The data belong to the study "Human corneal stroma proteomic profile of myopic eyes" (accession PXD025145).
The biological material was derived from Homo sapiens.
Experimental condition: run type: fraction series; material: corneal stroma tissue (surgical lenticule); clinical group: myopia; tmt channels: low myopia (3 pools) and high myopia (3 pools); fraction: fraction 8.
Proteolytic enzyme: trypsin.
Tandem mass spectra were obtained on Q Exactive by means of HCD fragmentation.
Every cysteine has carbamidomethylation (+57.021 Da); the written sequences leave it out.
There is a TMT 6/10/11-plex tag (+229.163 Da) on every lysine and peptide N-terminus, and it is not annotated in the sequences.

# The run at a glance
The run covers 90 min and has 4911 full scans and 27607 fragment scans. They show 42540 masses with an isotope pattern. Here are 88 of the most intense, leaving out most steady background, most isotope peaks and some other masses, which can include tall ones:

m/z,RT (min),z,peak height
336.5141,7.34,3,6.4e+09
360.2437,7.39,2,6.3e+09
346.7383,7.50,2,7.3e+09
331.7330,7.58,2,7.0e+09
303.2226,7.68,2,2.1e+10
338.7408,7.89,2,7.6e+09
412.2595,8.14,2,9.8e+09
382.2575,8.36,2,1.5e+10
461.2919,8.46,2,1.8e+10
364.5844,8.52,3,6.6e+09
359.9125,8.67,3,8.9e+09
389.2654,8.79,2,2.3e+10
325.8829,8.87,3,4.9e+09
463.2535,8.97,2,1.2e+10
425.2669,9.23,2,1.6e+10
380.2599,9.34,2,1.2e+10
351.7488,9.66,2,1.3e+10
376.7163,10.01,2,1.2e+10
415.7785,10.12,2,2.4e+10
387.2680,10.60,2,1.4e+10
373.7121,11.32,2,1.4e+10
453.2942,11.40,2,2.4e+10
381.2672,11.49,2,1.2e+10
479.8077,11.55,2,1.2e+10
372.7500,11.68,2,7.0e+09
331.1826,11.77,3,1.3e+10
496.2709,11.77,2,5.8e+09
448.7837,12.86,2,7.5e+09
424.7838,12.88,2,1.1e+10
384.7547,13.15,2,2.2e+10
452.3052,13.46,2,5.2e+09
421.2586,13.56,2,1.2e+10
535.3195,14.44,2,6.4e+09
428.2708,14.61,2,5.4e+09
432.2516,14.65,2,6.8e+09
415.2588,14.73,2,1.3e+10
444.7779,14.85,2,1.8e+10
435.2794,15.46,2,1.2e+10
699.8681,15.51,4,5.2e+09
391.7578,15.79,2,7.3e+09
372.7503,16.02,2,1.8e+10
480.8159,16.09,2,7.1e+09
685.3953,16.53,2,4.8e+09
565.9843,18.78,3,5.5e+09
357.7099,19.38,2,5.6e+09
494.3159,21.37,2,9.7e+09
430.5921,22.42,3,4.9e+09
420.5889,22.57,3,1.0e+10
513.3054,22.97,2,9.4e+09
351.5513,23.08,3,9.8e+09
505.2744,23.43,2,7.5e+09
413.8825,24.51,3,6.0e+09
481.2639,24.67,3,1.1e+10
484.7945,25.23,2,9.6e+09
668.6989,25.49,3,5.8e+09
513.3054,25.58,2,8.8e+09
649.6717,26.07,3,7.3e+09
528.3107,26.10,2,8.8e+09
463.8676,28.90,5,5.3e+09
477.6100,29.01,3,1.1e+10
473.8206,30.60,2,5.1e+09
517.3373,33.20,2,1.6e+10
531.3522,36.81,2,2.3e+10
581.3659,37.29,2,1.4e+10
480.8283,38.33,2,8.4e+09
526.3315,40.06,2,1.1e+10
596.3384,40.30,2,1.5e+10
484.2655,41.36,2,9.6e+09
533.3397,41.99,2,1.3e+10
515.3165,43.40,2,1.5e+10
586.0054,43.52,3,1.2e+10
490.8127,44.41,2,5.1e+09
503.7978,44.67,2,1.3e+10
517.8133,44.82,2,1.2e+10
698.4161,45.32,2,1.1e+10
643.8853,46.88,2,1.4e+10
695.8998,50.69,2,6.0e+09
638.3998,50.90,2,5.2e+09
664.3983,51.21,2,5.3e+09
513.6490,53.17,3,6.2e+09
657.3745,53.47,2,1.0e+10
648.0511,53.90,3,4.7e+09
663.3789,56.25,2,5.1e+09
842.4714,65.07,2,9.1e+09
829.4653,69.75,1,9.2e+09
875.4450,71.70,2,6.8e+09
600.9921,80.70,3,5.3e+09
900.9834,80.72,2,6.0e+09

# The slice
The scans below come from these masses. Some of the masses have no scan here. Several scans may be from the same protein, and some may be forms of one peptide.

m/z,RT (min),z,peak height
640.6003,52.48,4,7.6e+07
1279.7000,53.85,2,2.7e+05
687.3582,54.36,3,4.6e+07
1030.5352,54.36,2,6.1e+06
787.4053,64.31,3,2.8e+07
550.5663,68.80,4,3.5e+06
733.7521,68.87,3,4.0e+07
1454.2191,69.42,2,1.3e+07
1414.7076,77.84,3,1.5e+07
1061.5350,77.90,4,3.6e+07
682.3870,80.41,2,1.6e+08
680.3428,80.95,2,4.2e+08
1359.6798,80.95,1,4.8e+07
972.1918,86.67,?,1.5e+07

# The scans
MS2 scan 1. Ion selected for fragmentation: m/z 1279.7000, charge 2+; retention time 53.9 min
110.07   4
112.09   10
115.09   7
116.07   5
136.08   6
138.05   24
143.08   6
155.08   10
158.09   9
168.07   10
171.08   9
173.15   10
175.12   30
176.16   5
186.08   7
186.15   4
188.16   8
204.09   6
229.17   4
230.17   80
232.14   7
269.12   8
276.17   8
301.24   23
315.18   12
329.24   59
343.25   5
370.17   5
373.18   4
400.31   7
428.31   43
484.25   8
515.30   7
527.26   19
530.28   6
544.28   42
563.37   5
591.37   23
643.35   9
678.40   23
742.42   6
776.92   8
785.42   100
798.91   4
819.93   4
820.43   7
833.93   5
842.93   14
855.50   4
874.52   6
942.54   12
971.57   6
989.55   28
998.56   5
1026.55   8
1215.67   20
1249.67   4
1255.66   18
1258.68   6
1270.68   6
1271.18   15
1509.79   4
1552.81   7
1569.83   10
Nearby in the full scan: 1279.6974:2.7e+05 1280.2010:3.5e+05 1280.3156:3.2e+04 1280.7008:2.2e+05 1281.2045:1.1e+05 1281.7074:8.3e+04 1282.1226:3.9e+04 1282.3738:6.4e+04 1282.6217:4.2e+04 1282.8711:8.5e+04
Rank 1: VVYSPVDGTRPSESIVVPGNTR, probability 90%
Explained peaks:
m/z 112.09: immonium R-NH3
m/z 136.08: immonium Y
m/z 155.08: internal PG
m/z 158.09: y1-NH3
m/z 175.12: y1
m/z 230.17: tag ion
m/z 269.12: internal PGN
m/z 276.17: y2
m/z 301.24: a1
m/z 315.18: internal GTR
m/z 329.24: b1
m/z 370.17: internal PGNT
m/z 373.18: y3-NH3
m/z 400.31: a2
m/z 428.31: b2
m/z 527.26: y5-NH3
m/z 544.28: y5
m/z 563.37: a3
m/z 591.37: b3
m/z 643.35: y6
m/z 678.40: b4
m/z 742.42: y7
m/z 785.42: y15 2+
m/z 833.93: y16-H2O 2+
m/z 842.93: y16 2+
m/z 855.50: y8
m/z 874.52: b6
m/z 942.54: y9
m/z 989.55: b7
m/z 1255.66: y12
m/z 1270.68: prec-H2O 2+
m/z 1271.18: prec-NH3 2+
m/z 1552.81: y15-NH3
m/z 1569.83: y15

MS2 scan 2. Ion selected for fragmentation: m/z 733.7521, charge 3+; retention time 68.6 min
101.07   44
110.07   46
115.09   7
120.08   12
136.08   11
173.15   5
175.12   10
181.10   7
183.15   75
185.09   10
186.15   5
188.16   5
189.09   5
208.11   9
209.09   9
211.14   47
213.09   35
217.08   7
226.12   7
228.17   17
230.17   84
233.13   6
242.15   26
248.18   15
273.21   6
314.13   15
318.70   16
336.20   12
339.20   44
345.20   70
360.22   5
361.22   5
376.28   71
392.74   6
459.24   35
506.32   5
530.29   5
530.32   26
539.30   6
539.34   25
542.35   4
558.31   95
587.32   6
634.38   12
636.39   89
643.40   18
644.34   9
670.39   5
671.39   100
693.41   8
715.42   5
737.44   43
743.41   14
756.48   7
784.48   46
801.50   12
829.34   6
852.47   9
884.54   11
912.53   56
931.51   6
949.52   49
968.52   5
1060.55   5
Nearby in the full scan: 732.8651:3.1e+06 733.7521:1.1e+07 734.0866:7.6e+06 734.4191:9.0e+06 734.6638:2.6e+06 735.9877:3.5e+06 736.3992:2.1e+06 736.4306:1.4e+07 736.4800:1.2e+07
Rank 1: N[+0.9840]NVILQPLQPDTPYK, probability 90%; alternatively NN[+0.9840]VILQPLQPDTPYK, probability 5%
Explained peaks for the first candidate:
m/z 101.07: immonium Q
m/z 136.08: immonium Y
m/z 183.15: internal PL-CO
m/z 185.09: internal PD-CO
m/z 189.09: internal DT-CO
m/z 211.14: internal PL
m/z 213.09: internal PD
m/z 217.08: internal DT
m/z 226.12: internal QP
m/z 230.17: tag ion
m/z 242.15: internal LQ
m/z 314.13: internal PDT
m/z 318.70: y3 2+
m/z 339.20: internal LQP
m/z 345.20: b1
m/z 360.22: y4-H2O 2+
m/z 376.28: y1
m/z 459.24: b2
m/z 530.29: y7-H2O 2+
m/z 530.32: a3
m/z 539.34: y2
m/z 558.31: b3
m/z 587.32: y8-NH3 2+
m/z 636.39: y3
m/z 643.40: a4
m/z 671.39: b4
m/z 737.44: y4
m/z 756.48: a5
m/z 784.48: b5
m/z 852.47: y5
m/z 884.54: a6
m/z 912.53: b6
m/z 931.51: y6-H2O
m/z 949.52: y6
m/z 1060.55: y7-NH3

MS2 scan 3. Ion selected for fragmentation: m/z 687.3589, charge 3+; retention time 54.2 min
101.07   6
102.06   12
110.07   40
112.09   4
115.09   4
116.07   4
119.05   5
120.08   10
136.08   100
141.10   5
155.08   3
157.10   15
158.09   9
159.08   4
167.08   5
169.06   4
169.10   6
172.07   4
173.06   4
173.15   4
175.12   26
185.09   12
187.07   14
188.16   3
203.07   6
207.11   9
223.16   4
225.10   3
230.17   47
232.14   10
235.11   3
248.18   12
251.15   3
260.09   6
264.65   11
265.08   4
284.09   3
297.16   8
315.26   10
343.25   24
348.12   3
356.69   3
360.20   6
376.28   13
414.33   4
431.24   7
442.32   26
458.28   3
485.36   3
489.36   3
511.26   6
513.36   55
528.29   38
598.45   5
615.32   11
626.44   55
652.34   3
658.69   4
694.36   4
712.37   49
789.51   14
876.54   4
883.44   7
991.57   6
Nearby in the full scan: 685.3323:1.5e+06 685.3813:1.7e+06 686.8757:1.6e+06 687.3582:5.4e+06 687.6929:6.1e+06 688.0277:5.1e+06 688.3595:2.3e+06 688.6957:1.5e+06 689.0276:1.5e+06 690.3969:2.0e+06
Rank 1: LVALYSDGEGNPSPAQGR, probability 99%
Explained peaks:
m/z 101.07: immonium Q
m/z 102.06: immonium E
m/z 112.09: immonium R-NH3
m/z 136.08: immonium Y
m/z 141.10: internal PA-CO
m/z 157.10: internal PS-CO
m/z 158.09: y1-NH3
m/z 159.08: internal GE-CO
m/z 167.08: internal PS-H2O
m/z 169.06: internal GE-H2O
m/z 169.10: internal PA
m/z 172.07: internal GN
m/z 173.06: internal DG
m/z 175.12: y1
m/z 185.09: internal PS
m/z 187.07: internal GE
m/z 203.07: internal SD
m/z 230.17: tag ion
m/z 232.14: y2
m/z 260.09: internal SDG
m/z 264.65: y5 2+
m/z 297.16: internal PAQ
m/z 315.26: a1
m/z 343.25: b1
m/z 356.69: y7 2+
m/z 360.20: y3
m/z 414.33: a2
m/z 431.24: y4
m/z 442.32: b2
m/z 485.36: a3
m/z 511.26: y5-NH3
m/z 513.36: b3
m/z 528.29: y5
m/z 598.45: a4
m/z 615.32: y6
m/z 626.44: b4
m/z 694.36: y7-H2O
m/z 712.37: y7
m/z 789.51: b5
m/z 876.54: b6
m/z 883.44: y9
m/z 991.57: b7

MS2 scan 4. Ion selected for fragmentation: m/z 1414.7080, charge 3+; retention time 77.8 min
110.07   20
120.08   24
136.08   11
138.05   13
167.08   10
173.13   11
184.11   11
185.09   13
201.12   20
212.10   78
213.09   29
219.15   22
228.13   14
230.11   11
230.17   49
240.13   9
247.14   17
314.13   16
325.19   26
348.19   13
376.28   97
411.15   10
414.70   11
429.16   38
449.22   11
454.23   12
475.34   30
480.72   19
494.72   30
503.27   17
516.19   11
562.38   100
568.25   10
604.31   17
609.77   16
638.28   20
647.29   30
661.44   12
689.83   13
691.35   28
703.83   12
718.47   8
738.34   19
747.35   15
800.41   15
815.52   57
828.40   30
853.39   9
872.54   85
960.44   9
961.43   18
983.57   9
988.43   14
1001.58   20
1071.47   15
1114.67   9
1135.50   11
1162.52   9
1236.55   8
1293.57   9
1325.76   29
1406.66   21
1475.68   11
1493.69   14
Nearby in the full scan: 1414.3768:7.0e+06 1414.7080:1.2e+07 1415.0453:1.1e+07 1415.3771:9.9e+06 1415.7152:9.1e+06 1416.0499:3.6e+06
Rank 1: GSETSHCFTGLSPDTDYGVTVFVQTPNLEGPGVSVK selected as M+1, probability 98%
Explained peaks:
m/z 110.07: immonium H
m/z 120.08: immonium F
m/z 136.08: immonium Y
m/z 167.08: internal SP-H2O
m/z 173.13: internal LS-CO
m/z 184.11: internal PN-CO
m/z 185.09: internal SP
m/z 201.12: internal LS
m/z 212.10: internal PN
m/z 213.09: internal PD
m/z 219.15: internal VF-CO
m/z 228.13: internal VQ
m/z 230.11: internal QT
m/z 230.17: tag ion
m/z 247.14: internal VF
m/z 314.13: internal PDT
m/z 325.19: internal PNL
m/z 348.19: internal TVF
m/z 376.28: y1
m/z 414.70: b6 2+
m/z 429.16: internal PDTD
m/z 454.23: internal PNLE
m/z 475.34: y2
m/z 494.72: b7 2+
m/z 503.27: b3
m/z 562.38: y3
m/z 568.25: b8 2+
m/z 604.31: b4
m/z 609.77: b9-H2O 2+
m/z 638.28: b10-H2O 2+
m/z 647.29: b10 2+
m/z 661.44: y4
m/z 691.35: b5
m/z 703.83: b11 2+
m/z 718.47: y5
m/z 738.34: b12-H2O 2+
m/z 747.35: b12 2+
m/z 800.41: a6
m/z 815.52: y6
m/z 828.40: b6
m/z 853.39: b14 2+
m/z 872.54: y7
m/z 960.44: a7
m/z 961.43: b16 2+
m/z 983.57: y8-H2O
m/z 988.43: b7
m/z 1001.58: y8
m/z 1071.47: b18 2+
m/z 1114.67: y9
m/z 1135.50: b8
m/z 1162.52: b20-H2O 2+
m/z 1236.55: b9
m/z 1293.57: b10
m/z 1325.76: y11
m/z 1406.66: b11
m/z 1475.68: b12-H2O
m/z 1493.69: b12

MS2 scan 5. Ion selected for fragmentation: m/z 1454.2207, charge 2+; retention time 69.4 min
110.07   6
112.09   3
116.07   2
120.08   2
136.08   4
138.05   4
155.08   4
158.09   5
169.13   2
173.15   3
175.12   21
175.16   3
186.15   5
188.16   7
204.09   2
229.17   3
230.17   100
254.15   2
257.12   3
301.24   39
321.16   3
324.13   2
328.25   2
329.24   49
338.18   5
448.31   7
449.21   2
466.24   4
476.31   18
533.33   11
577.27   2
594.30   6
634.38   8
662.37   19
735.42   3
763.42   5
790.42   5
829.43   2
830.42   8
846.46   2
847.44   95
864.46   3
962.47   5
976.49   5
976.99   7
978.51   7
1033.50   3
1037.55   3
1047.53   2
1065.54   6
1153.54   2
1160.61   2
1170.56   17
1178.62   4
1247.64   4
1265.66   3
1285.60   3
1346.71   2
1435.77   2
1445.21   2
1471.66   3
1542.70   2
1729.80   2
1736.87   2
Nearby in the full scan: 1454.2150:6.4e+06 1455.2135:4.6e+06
Rank 1: VFGETTNSLSVAWDHADGPVQQYR selected as M+1, probability 99%
Explained peaks:
m/z 110.07: immonium H
m/z 112.09: immonium R-NH3
m/z 120.08: immonium F
m/z 136.08: immonium Y
m/z 155.08: internal GP
m/z 158.09: y1-NH3
m/z 175.12: y1
m/z 230.17: tag ion
m/z 254.15: internal GPV
m/z 257.12: internal QQ
m/z 301.24: a1
m/z 321.16: y2-NH3
m/z 324.13: internal DHA
m/z 329.24: b1
m/z 338.18: y2
m/z 448.31: a2
m/z 449.21: y3-NH3
m/z 466.24: y3
m/z 476.31: b2
m/z 533.33: b3
m/z 577.27: y4-NH3
m/z 594.30: y4
m/z 634.38: a4
m/z 662.37: b4
m/z 735.42: a5
m/z 763.42: b5
m/z 790.42: y6
m/z 830.42: y7-NH3
m/z 846.46: b6-H2O
m/z 847.44: y7
m/z 864.46: b6
m/z 962.47: y8
m/z 978.51: b7
m/z 1033.50: y9
m/z 1037.55: a8
m/z 1047.53: b8-H2O
m/z 1065.54: b8
m/z 1153.54: y10-NH3
m/z 1160.61: b9-H2O
m/z 1170.56: y10
m/z 1178.62: b9
m/z 1247.64: b10-H2O
m/z 1265.66: b10
m/z 1285.60: y11
m/z 1346.71: b11-H2O
m/z 1435.77: b12
m/z 1445.21: prec-NH3 2+
m/z 1471.66: y12
m/z 1542.70: y13
m/z 1736.87: b14

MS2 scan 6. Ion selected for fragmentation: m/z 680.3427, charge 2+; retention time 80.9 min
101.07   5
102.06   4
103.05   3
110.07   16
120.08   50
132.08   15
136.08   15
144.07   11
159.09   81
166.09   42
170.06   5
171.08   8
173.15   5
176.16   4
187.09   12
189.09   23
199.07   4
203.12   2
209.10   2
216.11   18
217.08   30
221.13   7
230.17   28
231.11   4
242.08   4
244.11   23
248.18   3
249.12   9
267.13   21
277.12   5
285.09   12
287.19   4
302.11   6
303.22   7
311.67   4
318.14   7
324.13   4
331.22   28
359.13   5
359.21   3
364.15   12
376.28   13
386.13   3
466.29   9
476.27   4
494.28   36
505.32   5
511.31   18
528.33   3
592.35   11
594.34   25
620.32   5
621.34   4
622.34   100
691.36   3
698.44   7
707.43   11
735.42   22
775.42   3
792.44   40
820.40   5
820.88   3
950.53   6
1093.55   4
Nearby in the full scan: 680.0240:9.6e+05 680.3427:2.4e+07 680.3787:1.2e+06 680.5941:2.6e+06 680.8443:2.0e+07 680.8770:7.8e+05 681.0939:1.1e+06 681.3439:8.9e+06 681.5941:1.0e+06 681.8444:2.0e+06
Rank 1: TYQIGWDTF, probability 99%
Explained peaks:
m/z 101.07: immonium Q
m/z 120.08: immonium F
m/z 136.08: immonium Y
m/z 159.09: immonium W
m/z 166.09: y1
m/z 189.09: internal DT-CO
m/z 199.07: internal DT-H2O
m/z 216.11: internal GW-CO
m/z 217.08: internal DT
m/z 230.17: tag ion
m/z 244.11: internal GW
m/z 249.12: y2-H2O
m/z 267.13: y2
m/z 302.11: internal WD
m/z 303.22: a1
m/z 331.22: b1
m/z 359.13: internal GWD
m/z 364.15: y3-H2O
m/z 466.29: a2
m/z 476.27: b2-H2O
m/z 494.28: b2
m/z 594.34: a3
m/z 622.34: b3
m/z 707.43: a4
m/z 735.42: b4
m/z 775.42: b5-NH3
m/z 792.44: b5
m/z 1093.55: b7

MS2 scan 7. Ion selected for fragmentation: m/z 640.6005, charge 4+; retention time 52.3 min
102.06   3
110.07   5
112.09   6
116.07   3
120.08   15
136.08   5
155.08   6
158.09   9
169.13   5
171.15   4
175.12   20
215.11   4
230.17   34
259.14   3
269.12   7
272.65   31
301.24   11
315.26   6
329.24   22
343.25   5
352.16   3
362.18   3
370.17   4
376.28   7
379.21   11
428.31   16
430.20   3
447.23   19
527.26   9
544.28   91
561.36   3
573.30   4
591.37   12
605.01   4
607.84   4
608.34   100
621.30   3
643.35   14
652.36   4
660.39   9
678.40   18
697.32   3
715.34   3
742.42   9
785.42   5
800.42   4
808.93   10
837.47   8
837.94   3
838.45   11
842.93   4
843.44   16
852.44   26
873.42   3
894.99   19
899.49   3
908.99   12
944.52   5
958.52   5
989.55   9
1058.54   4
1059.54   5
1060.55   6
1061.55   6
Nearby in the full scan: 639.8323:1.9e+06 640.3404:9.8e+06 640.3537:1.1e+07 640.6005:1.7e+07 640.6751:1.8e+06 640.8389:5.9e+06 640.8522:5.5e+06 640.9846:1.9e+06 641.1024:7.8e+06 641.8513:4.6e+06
Rank 1: VVYSPVDGTRPSESIVVPGNTR selected as M+1, probability 99%
Explained peaks:
m/z 102.06: immonium E
m/z 112.09: immonium R-NH3
m/z 136.08: immonium Y
m/z 155.08: internal PG
m/z 158.09: y1-NH3
m/z 175.12: y1
m/z 215.11: y4-H2O 2+
m/z 230.17: tag ion
m/z 259.14: y2-NH3
m/z 269.12: internal PGN
m/z 272.65: y5 2+
m/z 301.24: a1
m/z 329.24: b1
m/z 370.17: internal PGNT
m/z 428.31: b2
m/z 430.20: y4-NH3
m/z 447.23: y4
m/z 527.26: y5-NH3
m/z 544.28: y5
m/z 591.37: b3
m/z 643.35: y6
m/z 652.36: b10 2+
m/z 660.39: b4-H2O
m/z 678.40: b4
m/z 742.42: y7
m/z 785.42: y15 2+
m/z 808.93: b13 2+
m/z 842.93: y16 2+
m/z 843.44: b14-H2O 2+
m/z 852.44: b14 2+
m/z 908.99: b15 2+
m/z 958.52: b16 2+
m/z 989.55: b7

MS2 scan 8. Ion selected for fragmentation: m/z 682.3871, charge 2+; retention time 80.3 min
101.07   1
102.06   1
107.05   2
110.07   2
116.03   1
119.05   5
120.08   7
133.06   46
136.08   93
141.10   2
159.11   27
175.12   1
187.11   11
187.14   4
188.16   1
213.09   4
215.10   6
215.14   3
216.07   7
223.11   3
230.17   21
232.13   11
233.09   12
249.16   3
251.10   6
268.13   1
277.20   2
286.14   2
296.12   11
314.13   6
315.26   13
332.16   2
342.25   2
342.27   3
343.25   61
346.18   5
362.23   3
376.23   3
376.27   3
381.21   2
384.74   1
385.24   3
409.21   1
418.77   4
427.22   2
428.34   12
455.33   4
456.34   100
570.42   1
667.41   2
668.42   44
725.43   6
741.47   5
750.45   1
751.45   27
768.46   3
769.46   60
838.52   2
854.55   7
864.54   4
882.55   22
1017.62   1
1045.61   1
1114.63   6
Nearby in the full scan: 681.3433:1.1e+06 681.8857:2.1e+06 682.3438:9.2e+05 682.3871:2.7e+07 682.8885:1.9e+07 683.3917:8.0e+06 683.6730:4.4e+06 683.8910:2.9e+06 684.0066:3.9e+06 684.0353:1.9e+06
Rank 1: LIPDTLYSVN, probability 99%
Explained peaks:
m/z 116.03: y1-NH3
m/z 133.06: y1
m/z 136.08: immonium Y
m/z 159.11: internal SV-CO
m/z 187.11: internal SV
m/z 187.14: internal TL-CO
m/z 213.09: internal PD
m/z 215.10: y2-NH3
m/z 215.14: internal TL
m/z 223.11: internal YS-CO
m/z 230.17: tag ion
m/z 232.13: y2
m/z 233.09: internal YS-H2O
m/z 251.10: internal YS
m/z 296.12: internal PDT-H2O
m/z 314.13: internal PDT
m/z 315.26: a1
m/z 343.25: b1
m/z 427.22: internal IPDT
m/z 428.34: a2
m/z 456.34: b2
m/z 668.42: b4
m/z 741.47: a5
m/z 751.45: b5-H2O
m/z 769.46: b5
m/z 854.55: a6
m/z 864.54: b6-H2O
m/z 882.55: b6
m/z 1017.62: a7
m/z 1045.61: b7
m/z 1114.63: b8-H2O

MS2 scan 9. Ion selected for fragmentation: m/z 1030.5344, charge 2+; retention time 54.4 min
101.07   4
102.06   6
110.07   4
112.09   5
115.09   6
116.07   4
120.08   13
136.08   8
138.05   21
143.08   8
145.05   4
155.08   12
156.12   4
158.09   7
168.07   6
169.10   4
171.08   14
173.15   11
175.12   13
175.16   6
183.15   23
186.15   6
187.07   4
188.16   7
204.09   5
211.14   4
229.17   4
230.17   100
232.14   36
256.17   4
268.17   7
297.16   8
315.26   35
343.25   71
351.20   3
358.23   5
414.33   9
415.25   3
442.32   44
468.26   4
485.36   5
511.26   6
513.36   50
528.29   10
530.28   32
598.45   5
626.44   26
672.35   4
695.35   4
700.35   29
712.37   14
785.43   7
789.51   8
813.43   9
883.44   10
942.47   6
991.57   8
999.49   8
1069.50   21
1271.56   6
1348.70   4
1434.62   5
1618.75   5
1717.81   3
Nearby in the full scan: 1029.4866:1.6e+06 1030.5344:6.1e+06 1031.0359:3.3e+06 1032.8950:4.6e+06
The same neutral mass as scan 3, at another charge and at about the same time. The peaks in common include that scan's b4, b5, b7, y1, y2, y5, y7 and y9.
Rank 1: LVALYSDGEGNPSPAQGR, probability 99%
Explained peaks:
m/z 101.07: immonium Q
m/z 102.06: immonium E
m/z 112.09: immonium R-NH3
m/z 136.08: immonium Y
m/z 158.09: y1-NH3
m/z 169.10: internal PA
m/z 175.12: y1
m/z 187.07: internal GE
m/z 230.17: tag ion
m/z 232.14: y2
m/z 297.16: internal PAQ
m/z 315.26: a1
m/z 343.25: b1
m/z 414.33: a2
m/z 442.32: b2
m/z 485.36: a3
m/z 511.26: y5-NH3
m/z 513.36: b3
m/z 528.29: y5
m/z 598.45: a4
m/z 626.44: b4
m/z 695.35: y7-NH3
m/z 712.37: y7
m/z 789.51: b5
m/z 883.44: y9
m/z 991.57: b7
m/z 1069.50: y11
m/z 1271.56: y13
m/z 1348.70: b11
m/z 1434.62: y14
m/z 1618.75: y16
m/z 1717.81: y17

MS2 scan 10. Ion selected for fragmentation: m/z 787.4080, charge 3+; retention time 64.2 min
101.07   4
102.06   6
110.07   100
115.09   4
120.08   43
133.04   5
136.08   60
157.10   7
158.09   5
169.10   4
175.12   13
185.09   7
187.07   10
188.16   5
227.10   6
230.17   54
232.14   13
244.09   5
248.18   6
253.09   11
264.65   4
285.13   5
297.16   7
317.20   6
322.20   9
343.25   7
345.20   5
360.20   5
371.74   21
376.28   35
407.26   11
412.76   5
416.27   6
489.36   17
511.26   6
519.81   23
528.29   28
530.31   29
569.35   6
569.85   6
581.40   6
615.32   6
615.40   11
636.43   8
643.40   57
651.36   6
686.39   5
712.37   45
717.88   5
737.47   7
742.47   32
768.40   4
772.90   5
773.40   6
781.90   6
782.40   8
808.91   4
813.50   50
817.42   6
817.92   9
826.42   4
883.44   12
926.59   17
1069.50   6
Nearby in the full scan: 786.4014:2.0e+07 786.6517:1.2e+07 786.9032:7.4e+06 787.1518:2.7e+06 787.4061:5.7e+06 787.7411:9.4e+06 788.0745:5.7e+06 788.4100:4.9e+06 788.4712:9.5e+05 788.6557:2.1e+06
Relative to scan 3, the neutral mass is about 300.15 Da heavier. Recurring here: that scan's y1, y2, y3, y5, y5 2+, y6, y7 and y9. Moved by the same mass: scan 3's b1 to 643.40 (b4 here), b2 to 742.47 (b5 here), b3 to 813.50 (b6 here), b4 to 926.59 (b7 here).
Rank 1: SVNLVALYSDGEGNPSPAQGR, probability 99%
Explained peaks:
m/z 101.07: immonium Q
m/z 102.06: immonium E
m/z 136.08: immonium Y
m/z 157.10: internal PS-CO
m/z 158.09: y1-NH3
m/z 169.10: internal PA
m/z 175.12: y1
m/z 185.09: internal PS
m/z 187.07: internal GE
m/z 230.17: tag ion
m/z 232.14: y2
m/z 244.09: internal GEG
m/z 264.65: y5 2+
m/z 297.16: internal PAQ
m/z 317.20: b1
m/z 360.20: y3
m/z 416.27: b2
m/z 511.26: y5-NH3
m/z 528.29: y5
m/z 530.31: b3
m/z 615.32: y6
m/z 615.40: a4
m/z 643.40: b4
m/z 712.37: y7
m/z 742.47: b5
m/z 813.50: b6
m/z 826.42: y8
m/z 883.44: y9
m/z 926.59: b7
m/z 1069.50: y11

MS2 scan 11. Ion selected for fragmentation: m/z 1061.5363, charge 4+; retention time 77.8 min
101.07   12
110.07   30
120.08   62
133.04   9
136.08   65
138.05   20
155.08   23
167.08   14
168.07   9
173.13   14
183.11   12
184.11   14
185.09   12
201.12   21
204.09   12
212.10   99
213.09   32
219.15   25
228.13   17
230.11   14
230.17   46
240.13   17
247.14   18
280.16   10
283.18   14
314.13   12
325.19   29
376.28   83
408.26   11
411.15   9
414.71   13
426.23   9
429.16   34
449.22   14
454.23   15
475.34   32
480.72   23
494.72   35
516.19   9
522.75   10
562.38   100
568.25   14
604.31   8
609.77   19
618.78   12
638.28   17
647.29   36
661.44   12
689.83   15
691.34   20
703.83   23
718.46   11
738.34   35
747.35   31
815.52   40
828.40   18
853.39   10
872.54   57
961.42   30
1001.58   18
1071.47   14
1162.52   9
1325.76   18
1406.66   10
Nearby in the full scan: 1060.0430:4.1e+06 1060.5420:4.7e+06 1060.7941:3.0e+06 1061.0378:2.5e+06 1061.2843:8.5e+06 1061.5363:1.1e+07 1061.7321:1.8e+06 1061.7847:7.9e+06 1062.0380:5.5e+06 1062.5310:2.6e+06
Rank 1: GSETSHCFTGLSPDTDYGVTVFVQTPNLEGPGVSVK selected as M+2, probability 98%
Explained peaks:
m/z 101.07: immonium Q
m/z 110.07: immonium H
m/z 120.08: immonium F
m/z 133.04: immonium C(cam)
m/z 136.08: immonium Y
m/z 155.08: internal GP
m/z 167.08: internal SP-H2O
m/z 173.13: internal LS-CO
m/z 183.11: internal LS-H2O
m/z 184.11: internal PN-CO
m/z 185.09: internal SP
m/z 201.12: internal LS
m/z 212.10: internal PN
m/z 213.09: internal PD
m/z 219.15: internal VF-CO
m/z 228.13: internal VQ
m/z 230.11: internal QT
m/z 230.17: tag ion
m/z 247.14: internal VF
m/z 314.13: internal PDT
m/z 325.19: internal PNL
m/z 376.28: y1
m/z 408.26: y6 2+
m/z 414.71: b6 2+
m/z 426.23: internal VQTP
m/z 429.16: internal PDTD
m/z 454.23: internal PNLE
m/z 475.34: y2
m/z 494.72: b7 2+
m/z 562.38: y3
m/z 568.25: b8 2+
m/z 604.31: b4
m/z 609.77: b9-H2O 2+
m/z 618.78: b9 2+
m/z 638.28: b10-H2O 2+
m/z 647.29: b10 2+
m/z 661.44: y4
m/z 691.34: b5
m/z 703.83: b11 2+
m/z 718.46: y5
m/z 738.34: b12-H2O 2+
m/z 747.35: b12 2+
m/z 815.52: y6
m/z 828.40: b6
m/z 853.39: b14 2+
m/z 872.54: y7
m/z 961.42: b16 2+
m/z 1001.58: y8
m/z 1071.47: b18 2+
m/z 1162.52: b20-H2O 2+
m/z 1325.76: y11
m/z 1406.66: b11

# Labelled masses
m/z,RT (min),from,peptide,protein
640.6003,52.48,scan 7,VVYSPVDGTRPSESIVVPGNTR selected as M+1,COL12A1
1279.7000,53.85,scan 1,VVYSPVDGTRPSESIVVPGNTR,COL12A1
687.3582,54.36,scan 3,LVALYSDGEGNPSPAQGR,COL12A1
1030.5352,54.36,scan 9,LVALYSDGEGNPSPAQGR,COL12A1
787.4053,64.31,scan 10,SVNLVALYSDGEGNPSPAQGR,COL12A1
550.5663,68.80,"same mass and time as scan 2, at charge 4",N[+0.9840]NVILQPLQPDTPYK (site uncertain),COL12A1
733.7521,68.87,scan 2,N[+0.9840]NVILQPLQPDTPYK (site uncertain),COL12A1
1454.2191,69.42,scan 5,VFGETTNSLSVAWDHADGPVQQYR selected as M+1,COL12A1
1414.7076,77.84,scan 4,GSETSHCFTGLSPDTDYGVTVFVQTPNLEGPGVSVK selected as M+1,COL12A1
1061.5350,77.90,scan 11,GSETSHCFTGLSPDTDYGVTVFVQTPNLEGPGVSVK selected as M+2,COL12A1
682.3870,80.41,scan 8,LIPDTLYSVN,COL12A1
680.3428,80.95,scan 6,TYQIGWDTF,COL12A1
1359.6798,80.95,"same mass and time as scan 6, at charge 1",TYQIGWDTF,COL12A1
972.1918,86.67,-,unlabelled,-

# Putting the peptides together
- Scans 1, 2, 3, 4, 5, 6, 7, 8, 9, 10 and 11: 8 peptides of Collagen alpha-1(XII) chain (COL12A1, Q99715). These scans cover residues 1966-1987, 1994-2021, 2033-2056, 2078-2092, 2212-2220 and 2252-2287 of its 3063 residues.